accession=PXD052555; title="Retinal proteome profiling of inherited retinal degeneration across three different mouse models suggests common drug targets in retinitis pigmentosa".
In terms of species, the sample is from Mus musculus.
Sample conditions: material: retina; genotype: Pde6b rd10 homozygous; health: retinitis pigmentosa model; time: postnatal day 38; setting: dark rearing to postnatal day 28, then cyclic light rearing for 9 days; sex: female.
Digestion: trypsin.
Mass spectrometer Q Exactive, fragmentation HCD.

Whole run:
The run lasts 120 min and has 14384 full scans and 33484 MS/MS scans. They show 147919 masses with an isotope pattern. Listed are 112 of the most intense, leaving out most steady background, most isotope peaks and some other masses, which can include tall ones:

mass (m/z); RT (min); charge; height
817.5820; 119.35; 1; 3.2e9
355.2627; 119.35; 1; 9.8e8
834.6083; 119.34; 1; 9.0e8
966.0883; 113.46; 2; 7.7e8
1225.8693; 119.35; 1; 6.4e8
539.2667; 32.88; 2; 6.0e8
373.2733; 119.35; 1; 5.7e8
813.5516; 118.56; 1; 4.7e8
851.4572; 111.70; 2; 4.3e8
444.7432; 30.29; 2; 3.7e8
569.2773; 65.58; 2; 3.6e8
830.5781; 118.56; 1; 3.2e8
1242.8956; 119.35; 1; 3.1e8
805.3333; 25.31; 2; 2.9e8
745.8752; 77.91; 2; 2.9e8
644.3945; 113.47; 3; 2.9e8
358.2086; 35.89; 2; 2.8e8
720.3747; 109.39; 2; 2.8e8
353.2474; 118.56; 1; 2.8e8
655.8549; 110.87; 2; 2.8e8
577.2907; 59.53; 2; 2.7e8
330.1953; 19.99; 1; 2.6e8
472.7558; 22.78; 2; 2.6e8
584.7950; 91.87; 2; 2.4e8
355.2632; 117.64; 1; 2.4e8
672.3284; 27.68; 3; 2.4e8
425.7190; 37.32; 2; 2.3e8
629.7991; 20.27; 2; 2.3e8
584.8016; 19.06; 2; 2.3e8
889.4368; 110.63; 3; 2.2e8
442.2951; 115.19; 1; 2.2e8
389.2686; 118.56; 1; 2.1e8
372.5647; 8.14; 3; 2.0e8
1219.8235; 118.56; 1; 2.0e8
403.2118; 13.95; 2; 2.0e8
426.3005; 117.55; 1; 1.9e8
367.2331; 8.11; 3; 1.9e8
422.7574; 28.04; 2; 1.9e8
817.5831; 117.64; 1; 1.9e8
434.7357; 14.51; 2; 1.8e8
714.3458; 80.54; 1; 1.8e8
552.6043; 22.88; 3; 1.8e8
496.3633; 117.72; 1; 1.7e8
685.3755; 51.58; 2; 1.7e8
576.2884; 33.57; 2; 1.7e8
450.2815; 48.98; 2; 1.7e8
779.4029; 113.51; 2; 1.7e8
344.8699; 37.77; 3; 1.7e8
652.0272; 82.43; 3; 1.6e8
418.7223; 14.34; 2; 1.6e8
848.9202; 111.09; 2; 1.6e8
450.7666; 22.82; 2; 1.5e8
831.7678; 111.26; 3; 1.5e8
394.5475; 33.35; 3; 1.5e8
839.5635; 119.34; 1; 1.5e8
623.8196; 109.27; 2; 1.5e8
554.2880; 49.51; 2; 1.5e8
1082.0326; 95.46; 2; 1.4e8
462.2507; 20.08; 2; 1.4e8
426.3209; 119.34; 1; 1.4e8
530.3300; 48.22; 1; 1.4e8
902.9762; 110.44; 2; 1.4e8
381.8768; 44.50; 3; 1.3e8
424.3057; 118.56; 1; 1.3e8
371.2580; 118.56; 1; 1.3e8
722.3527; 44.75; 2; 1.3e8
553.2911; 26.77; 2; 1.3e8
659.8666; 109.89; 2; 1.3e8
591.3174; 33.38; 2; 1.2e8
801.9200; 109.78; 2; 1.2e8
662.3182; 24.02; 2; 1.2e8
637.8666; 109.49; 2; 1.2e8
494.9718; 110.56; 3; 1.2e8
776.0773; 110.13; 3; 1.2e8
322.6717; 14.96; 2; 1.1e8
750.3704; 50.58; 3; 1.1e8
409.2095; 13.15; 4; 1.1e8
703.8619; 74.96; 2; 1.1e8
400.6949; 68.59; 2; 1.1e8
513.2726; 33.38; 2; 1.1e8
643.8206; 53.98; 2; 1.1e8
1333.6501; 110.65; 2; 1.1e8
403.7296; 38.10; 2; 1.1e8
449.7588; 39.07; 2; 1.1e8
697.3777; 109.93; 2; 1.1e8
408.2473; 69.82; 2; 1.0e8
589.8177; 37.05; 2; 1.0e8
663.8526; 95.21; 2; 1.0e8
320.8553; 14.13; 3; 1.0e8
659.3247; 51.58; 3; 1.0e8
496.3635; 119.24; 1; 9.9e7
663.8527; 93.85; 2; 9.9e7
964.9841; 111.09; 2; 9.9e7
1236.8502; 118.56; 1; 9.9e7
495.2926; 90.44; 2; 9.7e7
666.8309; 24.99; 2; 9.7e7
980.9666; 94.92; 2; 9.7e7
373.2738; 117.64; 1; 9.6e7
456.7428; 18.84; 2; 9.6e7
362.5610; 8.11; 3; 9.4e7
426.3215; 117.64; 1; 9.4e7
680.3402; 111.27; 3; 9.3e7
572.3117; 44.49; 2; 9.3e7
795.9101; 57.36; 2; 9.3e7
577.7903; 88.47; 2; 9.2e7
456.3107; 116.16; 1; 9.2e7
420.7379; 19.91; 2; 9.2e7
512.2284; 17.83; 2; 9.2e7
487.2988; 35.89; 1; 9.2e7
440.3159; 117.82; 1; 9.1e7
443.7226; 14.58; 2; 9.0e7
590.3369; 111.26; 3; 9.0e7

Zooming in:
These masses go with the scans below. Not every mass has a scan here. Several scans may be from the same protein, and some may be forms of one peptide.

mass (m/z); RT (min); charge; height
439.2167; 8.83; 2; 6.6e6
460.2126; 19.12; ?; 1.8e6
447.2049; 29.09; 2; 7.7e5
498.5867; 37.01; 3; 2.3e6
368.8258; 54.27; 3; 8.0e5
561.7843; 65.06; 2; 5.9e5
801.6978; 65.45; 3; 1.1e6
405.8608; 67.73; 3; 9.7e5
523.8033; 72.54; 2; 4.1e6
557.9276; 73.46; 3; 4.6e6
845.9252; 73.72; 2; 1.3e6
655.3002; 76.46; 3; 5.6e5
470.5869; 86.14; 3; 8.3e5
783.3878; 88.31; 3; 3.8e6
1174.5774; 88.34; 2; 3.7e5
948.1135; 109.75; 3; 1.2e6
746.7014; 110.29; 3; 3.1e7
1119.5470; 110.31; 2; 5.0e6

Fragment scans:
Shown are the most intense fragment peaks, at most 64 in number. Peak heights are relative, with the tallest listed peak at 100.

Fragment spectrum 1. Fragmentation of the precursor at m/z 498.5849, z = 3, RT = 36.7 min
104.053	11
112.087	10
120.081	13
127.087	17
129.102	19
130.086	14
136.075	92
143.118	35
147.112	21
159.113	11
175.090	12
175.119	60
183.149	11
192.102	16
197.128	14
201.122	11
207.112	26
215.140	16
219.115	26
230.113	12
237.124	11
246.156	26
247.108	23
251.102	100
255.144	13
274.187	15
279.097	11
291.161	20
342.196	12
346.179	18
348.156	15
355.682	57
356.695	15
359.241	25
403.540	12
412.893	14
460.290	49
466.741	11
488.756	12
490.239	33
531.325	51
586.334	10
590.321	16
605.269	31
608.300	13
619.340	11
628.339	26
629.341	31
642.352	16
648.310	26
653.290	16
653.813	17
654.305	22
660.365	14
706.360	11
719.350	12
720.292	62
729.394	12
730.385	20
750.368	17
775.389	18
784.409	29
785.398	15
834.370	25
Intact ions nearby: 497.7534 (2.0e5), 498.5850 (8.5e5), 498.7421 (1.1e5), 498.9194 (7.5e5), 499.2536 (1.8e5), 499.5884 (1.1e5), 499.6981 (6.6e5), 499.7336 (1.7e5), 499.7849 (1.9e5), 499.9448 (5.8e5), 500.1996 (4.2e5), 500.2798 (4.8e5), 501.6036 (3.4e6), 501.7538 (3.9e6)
Ion assignments: 175.119 [y1+ +R], 246.156 [y2+ +A], 359.241 [y3+ +L], 460.290 [y4+ +T], 531.325 [y5+ +A], 660.365 [y6+ +E], 775.389 [y7+ +D], 648.310 [b5+], 719.350 [b6+ +A], 834.370 [b7+ +D], 642.352 [y6-H2O+], 207.112 [a2+], 112.087 [immonium R-NH3], 136.075 [immonium Y]
Peptide matches:
1. AYRQEADEATLAR (prob. 99%)

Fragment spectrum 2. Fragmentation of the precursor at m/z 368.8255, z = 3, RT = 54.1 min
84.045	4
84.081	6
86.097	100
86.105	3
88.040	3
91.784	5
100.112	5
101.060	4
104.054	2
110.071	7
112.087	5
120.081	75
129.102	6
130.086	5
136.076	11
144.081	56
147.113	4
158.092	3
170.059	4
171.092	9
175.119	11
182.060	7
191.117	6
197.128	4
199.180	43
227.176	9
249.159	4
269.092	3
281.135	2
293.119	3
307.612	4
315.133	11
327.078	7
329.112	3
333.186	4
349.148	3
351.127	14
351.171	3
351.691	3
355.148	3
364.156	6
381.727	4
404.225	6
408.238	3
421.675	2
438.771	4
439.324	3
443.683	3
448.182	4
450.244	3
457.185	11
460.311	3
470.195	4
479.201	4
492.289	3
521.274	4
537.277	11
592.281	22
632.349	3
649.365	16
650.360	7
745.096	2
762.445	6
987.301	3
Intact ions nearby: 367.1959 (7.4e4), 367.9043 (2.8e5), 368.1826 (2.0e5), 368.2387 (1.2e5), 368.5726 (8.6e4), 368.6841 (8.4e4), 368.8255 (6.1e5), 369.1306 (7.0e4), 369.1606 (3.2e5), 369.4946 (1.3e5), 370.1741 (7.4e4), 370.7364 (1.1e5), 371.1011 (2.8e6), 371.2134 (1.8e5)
Ion assignments: 175.119 [y1+ +R], 333.186 [y3+ +AS], 404.225 [y4+ +A], 443.683 [y8++], 479.201 [y9++ +A], 158.092 [y1-NH3+], 470.195 [y9-H2O++], 191.117 [a2+], 86.097 [immonium L/I], 88.040 [immonium D], 112.087 [immonium R-NH3], 120.081 [immonium F]
Peptide matches:
1. FADLTDAASR plus a calcium ion in place of two protons (+37.947 Da), site not determined (prob. 30%)
2. anything else (prob. 70%)

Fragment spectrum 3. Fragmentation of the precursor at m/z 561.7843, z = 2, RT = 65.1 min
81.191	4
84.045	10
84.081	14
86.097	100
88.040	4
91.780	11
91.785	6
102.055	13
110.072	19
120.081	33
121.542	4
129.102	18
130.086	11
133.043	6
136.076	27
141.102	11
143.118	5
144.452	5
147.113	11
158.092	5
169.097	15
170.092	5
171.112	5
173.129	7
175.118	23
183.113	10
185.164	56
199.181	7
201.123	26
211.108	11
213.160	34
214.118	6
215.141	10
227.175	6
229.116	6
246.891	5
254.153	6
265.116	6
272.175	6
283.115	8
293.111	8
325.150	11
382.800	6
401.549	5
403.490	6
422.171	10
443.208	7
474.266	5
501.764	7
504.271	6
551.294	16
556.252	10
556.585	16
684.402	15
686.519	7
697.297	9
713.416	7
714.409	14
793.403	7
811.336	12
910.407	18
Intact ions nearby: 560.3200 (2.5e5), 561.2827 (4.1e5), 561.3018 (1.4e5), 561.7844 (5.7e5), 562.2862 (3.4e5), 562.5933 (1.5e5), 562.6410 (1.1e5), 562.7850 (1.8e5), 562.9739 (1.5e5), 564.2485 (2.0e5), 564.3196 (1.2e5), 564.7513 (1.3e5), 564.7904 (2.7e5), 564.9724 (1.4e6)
Ion assignments: 147.113 [y1+ +K], 422.171 [y3+ +C(cam)D], 697.297 [y5+ +FQ], 811.336 [y6+ +N], 910.407 [y7+ +V], 213.160 [b2+ +LV], 129.102 [y1-H2O+], 130.086 [y1-NH3+], 185.164 [a2+], 84.045 [immonium Q-NH3], 84.081 [immonium K-NH3], 86.097 [immonium L/I], 88.040 [immonium D], 120.081 [immonium F], 133.043 [immonium C(cam)]
Peptide matches:
1. LVVNFQC(cam)DK (prob. 99%)

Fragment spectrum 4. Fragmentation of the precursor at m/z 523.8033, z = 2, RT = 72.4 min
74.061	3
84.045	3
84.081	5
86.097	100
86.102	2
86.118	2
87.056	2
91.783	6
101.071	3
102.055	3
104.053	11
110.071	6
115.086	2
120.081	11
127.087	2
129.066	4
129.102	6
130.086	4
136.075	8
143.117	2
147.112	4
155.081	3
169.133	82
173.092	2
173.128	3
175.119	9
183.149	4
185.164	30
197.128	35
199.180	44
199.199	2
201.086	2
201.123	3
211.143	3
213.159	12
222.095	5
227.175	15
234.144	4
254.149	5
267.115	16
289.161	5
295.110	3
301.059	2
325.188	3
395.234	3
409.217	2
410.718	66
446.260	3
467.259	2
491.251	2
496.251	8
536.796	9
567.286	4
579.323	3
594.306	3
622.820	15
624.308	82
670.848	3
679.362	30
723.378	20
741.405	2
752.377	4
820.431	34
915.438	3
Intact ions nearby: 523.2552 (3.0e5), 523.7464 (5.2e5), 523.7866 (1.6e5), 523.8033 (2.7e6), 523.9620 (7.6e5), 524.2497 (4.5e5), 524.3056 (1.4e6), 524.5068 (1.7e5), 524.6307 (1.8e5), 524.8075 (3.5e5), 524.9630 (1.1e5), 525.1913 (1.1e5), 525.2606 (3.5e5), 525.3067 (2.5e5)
Ion assignments: 175.119 [y1+ +R], 409.217 [y3+ +SF], 496.251 [y4+ +S], 567.286 [y5+ +A], 624.308 [y6+ +G], 723.378 [y7+ +V], 820.431 [y8+ +P], 410.718 [y8++], 467.259 [y9++ +L], 227.175 [b2+ +IL], 199.180 [a2+], 101.071 [int GA-CO], 129.066 [int GA], 169.133 [int PV-CO], 183.149 [int LP-CO], 197.128 [int PV], 211.143 [int LP], 254.149 [int PVG], 325.188 [int PVGA], 86.097 [immonium L/I], 120.081 [immonium F]
Peptide matches:
1. ILPVGASSFR (prob. 99%)

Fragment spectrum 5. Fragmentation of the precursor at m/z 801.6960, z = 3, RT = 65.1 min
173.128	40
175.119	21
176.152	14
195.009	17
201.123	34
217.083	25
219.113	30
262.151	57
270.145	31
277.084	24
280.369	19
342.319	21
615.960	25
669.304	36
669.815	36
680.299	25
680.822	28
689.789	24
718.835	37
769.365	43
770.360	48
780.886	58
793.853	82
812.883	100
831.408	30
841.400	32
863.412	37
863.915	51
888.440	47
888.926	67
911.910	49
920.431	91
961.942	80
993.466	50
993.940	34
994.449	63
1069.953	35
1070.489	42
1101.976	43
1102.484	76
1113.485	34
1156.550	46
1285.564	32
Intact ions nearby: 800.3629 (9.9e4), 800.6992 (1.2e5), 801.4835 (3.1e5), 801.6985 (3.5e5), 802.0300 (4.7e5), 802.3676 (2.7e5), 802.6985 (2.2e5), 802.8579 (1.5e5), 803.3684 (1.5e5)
Ion assignments: 175.119 [y1+ +R], 262.151 [y2+ +S], 669.304 [y11++], 718.835 [y12++ +V], 769.365 [y13++ +T], 812.883 [y14++ +S], 863.412 [y15++ +T], 920.431 [y16++ +N], 993.940 [y17++ +M(ox)], 1101.976 [y19++ +SE], 201.123 [b2+ +LS], 780.886 [y14-CH4SO++], 831.408 [y15-CH4SO++], 911.910 [y16-NH3++], 961.942 [y17-CH4SO++], 270.145 [b3-H2O+], 173.128 [a2+], 863.915 [y15++ isotope], 994.449 [y17++ isotope], 1102.484 [y19++ isotope]
Peptide matches:
1. LSSEM(ox)NTSTVNSAREELM(ox)ESR (prob. 99%)

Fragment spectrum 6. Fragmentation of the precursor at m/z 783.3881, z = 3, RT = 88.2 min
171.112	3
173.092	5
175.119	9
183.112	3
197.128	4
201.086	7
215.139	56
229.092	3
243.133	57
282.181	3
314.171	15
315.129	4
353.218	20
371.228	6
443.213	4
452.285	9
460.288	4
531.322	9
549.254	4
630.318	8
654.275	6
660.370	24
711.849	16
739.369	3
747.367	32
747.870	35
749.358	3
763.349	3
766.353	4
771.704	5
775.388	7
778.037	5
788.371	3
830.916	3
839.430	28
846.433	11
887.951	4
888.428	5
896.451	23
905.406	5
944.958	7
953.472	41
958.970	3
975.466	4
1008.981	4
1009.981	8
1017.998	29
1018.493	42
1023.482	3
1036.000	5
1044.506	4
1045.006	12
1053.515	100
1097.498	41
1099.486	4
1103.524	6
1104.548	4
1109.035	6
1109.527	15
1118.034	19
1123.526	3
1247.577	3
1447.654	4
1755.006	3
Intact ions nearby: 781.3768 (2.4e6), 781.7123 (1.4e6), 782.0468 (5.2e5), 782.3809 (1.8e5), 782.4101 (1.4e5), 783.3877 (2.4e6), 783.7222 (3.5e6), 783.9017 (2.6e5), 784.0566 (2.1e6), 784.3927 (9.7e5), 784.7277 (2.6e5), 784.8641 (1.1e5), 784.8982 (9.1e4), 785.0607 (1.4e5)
Relative to scan 1, this peptide measures about 854.41 Da heavier. The peaks in common include that scan's y1+, y4+, y5+, y6+ and y7+.
Ion assignments: 175.119 [y1+ +R], 460.288 [y4+ +TLA], 531.322 [y5+ +A], 660.370 [y6+ +E], 775.388 [y7+ +D], 846.433 [y8+ +A], 975.466 [y9+ +E], 1103.524 [y10+ +Q], 630.318 [y11++ +R], 711.849 [y12++ +Y], 747.367 [y13++ +A], 839.430 [y15++ +LA], 896.451 [y16++ +N], 953.472 [y17++ +N], 1017.998 [y18++ +E], 1053.515 [y19++ +A], 1118.034 [y20++ +E], 243.133 [b2+ +LE], 314.171 [b3+ +A], 443.213 [b4+ +E], 830.916 [y15-NH3++], 887.951 [y16-NH3++], 944.958 [y17-NH3++], 1008.981 [y18-H2O++], 1044.506 [y19-H2O++], 1045.006 [y19-NH3++], 1109.035 [y20-H2O++], 1109.527 [y20-NH3++], 654.275 [b6-NH3+], 215.139 [a2+], 173.092 [int AT], 201.086 [int EA], 229.092 [int NN], 315.129 [int AEN], 747.870 [y13++ isotope], 1018.493 [y18++ isotope]
Peptide matches:
1. LEAENNLAAYRQEADEATLAR (prob. 99%)

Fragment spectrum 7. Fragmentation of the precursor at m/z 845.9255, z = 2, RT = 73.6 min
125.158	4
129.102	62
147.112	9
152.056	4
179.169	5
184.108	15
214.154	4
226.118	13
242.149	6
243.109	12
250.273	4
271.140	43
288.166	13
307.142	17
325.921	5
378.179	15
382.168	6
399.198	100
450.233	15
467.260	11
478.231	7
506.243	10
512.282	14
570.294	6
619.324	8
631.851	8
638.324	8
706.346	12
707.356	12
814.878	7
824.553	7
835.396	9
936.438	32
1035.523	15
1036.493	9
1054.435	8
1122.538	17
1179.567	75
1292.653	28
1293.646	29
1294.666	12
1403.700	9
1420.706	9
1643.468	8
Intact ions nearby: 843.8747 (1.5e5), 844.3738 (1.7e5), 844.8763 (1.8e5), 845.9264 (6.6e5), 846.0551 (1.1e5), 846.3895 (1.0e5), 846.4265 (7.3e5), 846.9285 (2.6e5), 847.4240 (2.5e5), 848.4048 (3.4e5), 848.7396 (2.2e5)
Ion assignments: 147.112 [y1+ +K], 307.142 [y2+ +C(cam)], 378.179 [y3+ +A], 506.243 [y4+ +Q], 619.324 [y5+ +L], 706.346 [y6+ +S], 835.396 [y7+ +E], 936.438 [y8+ +T], 1035.523 [y9+ +V], 1122.538 [y10+ +S], 1179.567 [y11+ +G], 1292.653 [y12+ +I], 1420.706 [y13+ +Q], 271.140 [b2+ +(cam)-VN], 399.198 [b3+ +Q], 512.282 [b4+ +I], 1403.700 [y13-NH3+], 382.168 [b3-NH3+], 638.324 [b6-H2O+], 129.102 [a1+], 214.154 [int QI-CO], 242.149 [int QI], 243.109 [int NQ], 1293.646 [y12+ isotope]
Peptide matches:
1. (cam)-VNQIGSVTESLQAC(cam)K (prob. 35%)
2. (cam)-VNQIGSVTESIQAC(cam)K (prob. 35%)
3. anything else (prob. 30%)
The I/L forms fit the peaks equally well.

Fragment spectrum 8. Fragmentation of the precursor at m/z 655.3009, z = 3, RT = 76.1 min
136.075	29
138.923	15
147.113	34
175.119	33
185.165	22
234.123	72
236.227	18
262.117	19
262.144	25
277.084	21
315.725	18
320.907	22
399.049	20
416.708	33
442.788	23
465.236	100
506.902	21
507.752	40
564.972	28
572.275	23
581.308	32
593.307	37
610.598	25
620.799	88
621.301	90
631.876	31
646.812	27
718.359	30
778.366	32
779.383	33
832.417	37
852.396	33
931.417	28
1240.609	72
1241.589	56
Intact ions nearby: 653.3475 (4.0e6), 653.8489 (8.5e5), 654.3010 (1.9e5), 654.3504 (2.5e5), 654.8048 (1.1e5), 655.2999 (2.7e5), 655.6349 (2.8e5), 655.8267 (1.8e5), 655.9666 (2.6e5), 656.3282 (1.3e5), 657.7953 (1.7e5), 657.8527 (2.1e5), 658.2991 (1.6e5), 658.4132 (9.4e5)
Ion assignments: 147.113 [y1+ +K], 262.144 [y2+ +D], 507.752 [y8++], 572.275 [y9++ +E], 1240.609 [y10+ +P], 620.799 [y10++], 778.366 [y13++ +ESV], 262.117 [b2+ +NF], 234.123 [a2+], 621.301 [y10++ isotope]
Peptide matches:
1. NFM(ox)ESVPEPRPSEWDK (prob. 90%)

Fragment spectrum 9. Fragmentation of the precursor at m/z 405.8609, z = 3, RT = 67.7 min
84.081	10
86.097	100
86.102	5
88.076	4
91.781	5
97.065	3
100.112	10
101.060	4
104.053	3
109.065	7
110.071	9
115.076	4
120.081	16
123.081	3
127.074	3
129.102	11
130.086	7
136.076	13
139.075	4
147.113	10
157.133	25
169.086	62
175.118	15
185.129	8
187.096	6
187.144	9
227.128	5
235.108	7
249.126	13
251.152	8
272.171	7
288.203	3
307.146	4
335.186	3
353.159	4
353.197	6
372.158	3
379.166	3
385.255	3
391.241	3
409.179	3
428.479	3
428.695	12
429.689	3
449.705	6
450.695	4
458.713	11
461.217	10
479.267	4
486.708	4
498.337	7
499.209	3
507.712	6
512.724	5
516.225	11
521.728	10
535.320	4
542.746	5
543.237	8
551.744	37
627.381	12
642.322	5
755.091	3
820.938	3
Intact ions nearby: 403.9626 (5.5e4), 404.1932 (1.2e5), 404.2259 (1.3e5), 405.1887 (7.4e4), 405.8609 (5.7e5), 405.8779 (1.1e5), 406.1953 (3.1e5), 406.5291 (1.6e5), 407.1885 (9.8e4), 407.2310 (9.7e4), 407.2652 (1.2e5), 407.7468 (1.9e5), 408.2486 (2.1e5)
Ion assignments: 175.118 [y1+ +R], 288.203 [y2+ +L], 409.179 [y6++], 458.713 [y7++ +V], 516.225 [y8++ +D], 551.744 [y9++ +A], 185.129 [b2+ +LA], 449.705 [y7-H2O++], 507.712 [y8-NH3++], 157.133 [a2+], 86.097 [immonium L/I], 136.076 [immonium Y]
Peptide matches:
1. LADVYQAELR, carrying a calcium ion in place of two protons (+37.947 Da) at an undetermined site (prob. 90%)

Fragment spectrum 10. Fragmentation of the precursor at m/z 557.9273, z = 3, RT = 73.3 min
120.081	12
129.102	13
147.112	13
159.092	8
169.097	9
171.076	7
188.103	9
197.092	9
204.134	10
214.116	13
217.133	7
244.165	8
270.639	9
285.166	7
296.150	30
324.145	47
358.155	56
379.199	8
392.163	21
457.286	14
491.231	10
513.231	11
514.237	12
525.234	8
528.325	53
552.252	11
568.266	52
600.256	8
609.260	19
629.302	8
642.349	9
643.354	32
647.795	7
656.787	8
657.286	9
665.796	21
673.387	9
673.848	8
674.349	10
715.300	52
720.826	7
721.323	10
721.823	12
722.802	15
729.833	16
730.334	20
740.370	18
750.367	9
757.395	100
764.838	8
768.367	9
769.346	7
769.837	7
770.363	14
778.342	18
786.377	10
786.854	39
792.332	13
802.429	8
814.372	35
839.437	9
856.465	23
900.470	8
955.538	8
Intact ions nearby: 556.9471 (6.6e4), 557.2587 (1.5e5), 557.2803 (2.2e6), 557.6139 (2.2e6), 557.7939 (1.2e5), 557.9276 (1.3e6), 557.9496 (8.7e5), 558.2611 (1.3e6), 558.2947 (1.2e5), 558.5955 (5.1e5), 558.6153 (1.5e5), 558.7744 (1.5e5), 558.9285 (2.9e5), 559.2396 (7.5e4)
Ion assignments: none made
Peptide matches: unidentified

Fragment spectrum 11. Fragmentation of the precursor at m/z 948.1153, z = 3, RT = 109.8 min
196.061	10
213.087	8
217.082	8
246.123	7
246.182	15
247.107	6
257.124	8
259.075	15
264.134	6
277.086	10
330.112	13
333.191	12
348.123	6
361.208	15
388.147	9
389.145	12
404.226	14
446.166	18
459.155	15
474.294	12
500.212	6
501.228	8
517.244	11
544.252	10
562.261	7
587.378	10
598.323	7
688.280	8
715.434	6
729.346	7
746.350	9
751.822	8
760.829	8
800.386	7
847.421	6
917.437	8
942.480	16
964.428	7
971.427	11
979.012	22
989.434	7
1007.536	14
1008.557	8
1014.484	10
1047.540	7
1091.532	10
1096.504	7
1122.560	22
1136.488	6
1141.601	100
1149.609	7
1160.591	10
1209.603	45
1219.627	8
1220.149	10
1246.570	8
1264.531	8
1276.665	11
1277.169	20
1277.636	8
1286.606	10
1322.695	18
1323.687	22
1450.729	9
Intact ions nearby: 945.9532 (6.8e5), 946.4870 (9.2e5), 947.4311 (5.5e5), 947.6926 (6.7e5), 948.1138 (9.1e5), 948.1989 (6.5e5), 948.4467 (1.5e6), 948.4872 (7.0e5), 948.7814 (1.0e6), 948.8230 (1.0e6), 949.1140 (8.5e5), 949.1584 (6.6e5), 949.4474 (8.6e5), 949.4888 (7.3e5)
Ion assignments: 246.182 [y2+ +VK], 361.208 [y3+ +D], 474.294 [y4+ +L], 587.378 [y5+ +L], 715.434 [y6+ +Q], 1007.536 [y8+ +YE], 1122.560 [y9+ +D], 1209.603 [y10+ +S], 1322.695 [y11+ +L], 1450.729 [y12+ +Q], 277.086 [b2+ +EM(ox)], 348.123 [b3+ +A], 746.350 [b6+ +EIR], 989.434 [b8+ +DQ], 1264.531 [b10+ +M(ox)Q], 760.829 [b12++ +QQ], 213.087 [b2-CH4SO+], 259.075 [b2-H2O+], 330.112 [b3-H2O+], 459.155 [b4-H2O+], 971.427 [b8-H2O+], 688.280 [b11-NH3++], 751.822 [b12-H2O++]
Peptide matches:
1. EM(ox)AEIRDQM(ox)QQQLSDYEQLLDVK (prob. 99%)

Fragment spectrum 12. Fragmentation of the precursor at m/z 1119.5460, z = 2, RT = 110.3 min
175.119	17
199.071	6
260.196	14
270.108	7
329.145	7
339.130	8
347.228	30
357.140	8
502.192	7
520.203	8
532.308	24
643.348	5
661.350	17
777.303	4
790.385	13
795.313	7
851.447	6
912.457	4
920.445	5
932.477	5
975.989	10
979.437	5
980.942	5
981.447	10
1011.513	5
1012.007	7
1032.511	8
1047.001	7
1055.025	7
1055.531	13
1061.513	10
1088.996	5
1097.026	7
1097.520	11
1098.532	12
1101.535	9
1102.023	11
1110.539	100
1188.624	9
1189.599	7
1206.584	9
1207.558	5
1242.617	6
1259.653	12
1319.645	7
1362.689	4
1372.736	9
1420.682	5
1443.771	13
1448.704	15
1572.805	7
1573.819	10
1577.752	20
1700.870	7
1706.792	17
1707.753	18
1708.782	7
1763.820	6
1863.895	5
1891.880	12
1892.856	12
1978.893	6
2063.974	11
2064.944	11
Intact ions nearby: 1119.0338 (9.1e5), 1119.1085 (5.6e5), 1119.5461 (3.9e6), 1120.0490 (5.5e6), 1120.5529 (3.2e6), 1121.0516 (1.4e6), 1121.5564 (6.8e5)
Ion assignments: 260.196 [y2+ +LK], 347.228 [y3+ +S], 532.308 [y5+ +GQ], 661.350 [y6+ +E], 790.385 [y7+ +E], 1032.511 [y9+ +LE], 1188.624 [y10+ +R], 1259.653 [y11+ +A], 1372.736 [y12+ +L], 1443.771 [y13+ +A], 1572.805 [y14+ +E], 1700.870 [y15+ +Q], 932.477 [y16++ +Y], 975.989 [y17++ +S], 1011.513 [y18++ +A], 1055.025 [y19++ +S], 795.313 [b7+], 979.437 [b9+ +AL], 1206.584 [b11+ +AR], 1319.645 [b12+ +L], 1448.704 [b13+ +E], 1577.752 [b14+ +E], 1706.792 [b15+ +E], 1763.820 [b16+ +G], 1891.880 [b17+ +Q], 1978.893 [b18+ +S], 643.348 [y6-H2O+], 1242.617 [y11-NH3+], 199.071 [b2-H2O+], 270.108 [b3-H2O+], 357.140 [b4-H2O+], 520.203 [b5-H2O+], 777.303 [b7-H2O+], 980.942 [b18-H2O++], 981.447 [b18-NH3++], 1110.539 [prec-H2O++], 329.145 [int QEA], 1012.007 [y18++ isotope], 1055.531 [y19++ isotope], 1573.819 [y14+ isotope]
Peptide matches:
1. ESASYQEALARLEEEGQSLK (prob. 99%)

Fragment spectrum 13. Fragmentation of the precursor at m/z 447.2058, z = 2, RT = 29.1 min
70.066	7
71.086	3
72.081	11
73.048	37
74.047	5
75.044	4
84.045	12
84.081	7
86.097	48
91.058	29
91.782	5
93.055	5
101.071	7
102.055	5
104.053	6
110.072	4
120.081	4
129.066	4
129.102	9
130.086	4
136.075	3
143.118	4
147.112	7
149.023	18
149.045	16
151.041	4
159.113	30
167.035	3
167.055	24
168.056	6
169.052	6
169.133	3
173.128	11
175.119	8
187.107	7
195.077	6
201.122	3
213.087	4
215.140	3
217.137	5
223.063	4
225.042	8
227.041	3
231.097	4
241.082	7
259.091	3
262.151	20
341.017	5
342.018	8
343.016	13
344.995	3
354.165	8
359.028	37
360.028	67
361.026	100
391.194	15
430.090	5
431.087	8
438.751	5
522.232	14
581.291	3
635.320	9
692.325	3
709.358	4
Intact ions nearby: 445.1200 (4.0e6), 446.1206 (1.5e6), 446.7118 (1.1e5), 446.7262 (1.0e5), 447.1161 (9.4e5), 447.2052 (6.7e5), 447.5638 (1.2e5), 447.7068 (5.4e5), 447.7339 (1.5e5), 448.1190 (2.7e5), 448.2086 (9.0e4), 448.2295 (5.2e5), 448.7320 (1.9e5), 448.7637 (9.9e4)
Ion assignments: 175.119 [y1+ +R], 262.151 [y2+ +S], 391.194 [y3+ +E], 522.232 [y4+ +M], 635.320 [y5+ +L], 259.091 [b2+ +EE], 241.082 [b2-H2O+], 354.165 [b3-H2O+], 102.055 [a1+], 231.097 [a2+], 84.045 [immonium E-H2O], 86.097 [immonium L/I], 104.053 [immonium M]
Peptide matches:
1. EELMESR (prob. 99%)

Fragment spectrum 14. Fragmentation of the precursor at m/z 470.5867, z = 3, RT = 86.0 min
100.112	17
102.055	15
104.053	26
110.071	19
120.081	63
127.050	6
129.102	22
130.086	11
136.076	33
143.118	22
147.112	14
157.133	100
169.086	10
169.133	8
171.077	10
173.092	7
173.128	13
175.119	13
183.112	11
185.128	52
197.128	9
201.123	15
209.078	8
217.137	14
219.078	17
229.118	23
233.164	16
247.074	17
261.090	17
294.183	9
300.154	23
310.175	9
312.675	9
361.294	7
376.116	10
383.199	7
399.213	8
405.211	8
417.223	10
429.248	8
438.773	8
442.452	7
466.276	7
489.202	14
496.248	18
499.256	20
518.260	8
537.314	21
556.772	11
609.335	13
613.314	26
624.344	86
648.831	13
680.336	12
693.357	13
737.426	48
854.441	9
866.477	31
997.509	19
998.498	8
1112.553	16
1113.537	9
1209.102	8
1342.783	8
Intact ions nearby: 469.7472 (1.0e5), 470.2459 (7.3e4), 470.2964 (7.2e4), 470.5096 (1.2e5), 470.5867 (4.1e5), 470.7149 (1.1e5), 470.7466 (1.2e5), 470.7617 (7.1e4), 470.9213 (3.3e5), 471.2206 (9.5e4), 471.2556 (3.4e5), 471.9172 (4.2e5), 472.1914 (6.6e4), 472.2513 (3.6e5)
Ion assignments: 147.112 [y1+ +K], 466.276 [y3+ +YR], 537.314 [y4+ +A], 624.344 [y5+ +S], 312.675 [y5++], 737.426 [y6+ +I], 866.477 [y7+ +E], 997.509 [y8+ +M], 499.256 [y8++], 556.772 [y9++ +D], 613.314 [y10++ +L], 648.831 [y11++ +A], 185.128 [b2+ +LA], 129.102 [y1-H2O+], 130.086 [y1-NH3+], 157.133 [a2+], 173.128 [int IS-CO], 183.112 [int IS-H2O], 201.123 [int IS], 219.078 [int DM-CO], 229.118 [int LD], 247.074 [int DM], 261.090 [int ME], 300.154 [int ALD], 376.116 [int DME], 489.202 [int LDME], 102.055 [immonium E], 104.053 [immonium M], 136.076 [immonium Y]
Peptide matches:
1. LALDMEISAYRK (prob. 99%)

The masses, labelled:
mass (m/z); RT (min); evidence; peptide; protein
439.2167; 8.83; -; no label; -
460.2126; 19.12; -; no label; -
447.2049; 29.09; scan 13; EELMESR; Lmnb1
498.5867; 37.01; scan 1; AYRQEADEATLAR; Gfap
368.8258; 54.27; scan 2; FADLTDAASR, carrying a calcium ion in place of two protons (+37.947 Da) at an undetermined site (only a guess); Gfap, if the peptide is right
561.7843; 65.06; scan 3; LVVNFQC(cam)DK; Tgm2
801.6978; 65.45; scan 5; LSSEM(ox)NTSTVNSAREELM(ox)ESR; Lmnb1
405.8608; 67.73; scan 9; LADVYQAELR + a calcium ion in place of two protons (+37.947 Da) (site open); Gfap
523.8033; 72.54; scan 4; ILPVGASSFR; Eno1
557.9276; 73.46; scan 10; no label; -
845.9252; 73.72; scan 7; (cam)-VNQIGSVTESLQAC(cam)K (only a guess); Eno1 (or a close relative), if the peptide is right
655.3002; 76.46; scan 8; NFM(ox)ESVPEPRPSEWDK; Epb41
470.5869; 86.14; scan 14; LALDMEISAYRK; Lmnb1 (or a close relative)
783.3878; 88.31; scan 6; LEAENNLAAYRQEADEATLAR; Gfap
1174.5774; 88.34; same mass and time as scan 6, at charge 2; LEAENNLAAYRQEADEATLAR; Gfap
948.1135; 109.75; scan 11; EM(ox)AEIRDQM(ox)QQQLSDYEQLLDVK; Lmnb1
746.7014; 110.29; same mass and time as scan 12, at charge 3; ESASYQEALARLEEEGQSLK; Gfap
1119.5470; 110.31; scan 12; ESASYQEALARLEEEGQSLK; Gfap

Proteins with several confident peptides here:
- Scans 1, 6, 9 and 12: 4 peptides of Glial fibrillary acidic protein (Gfap, P03995). These scans cover residues 109-118, 160-180 and 317-336 of its 430 residues. Scan 2 may belong here too.
- Scans 5, 11, 13 and 14: 4 peptides of Lamin-B1 (Lmnb1, P14733). These scans cover residues 278-298 and 346-380 of its 588 residues. 1 of the peptides could also come from a close relative.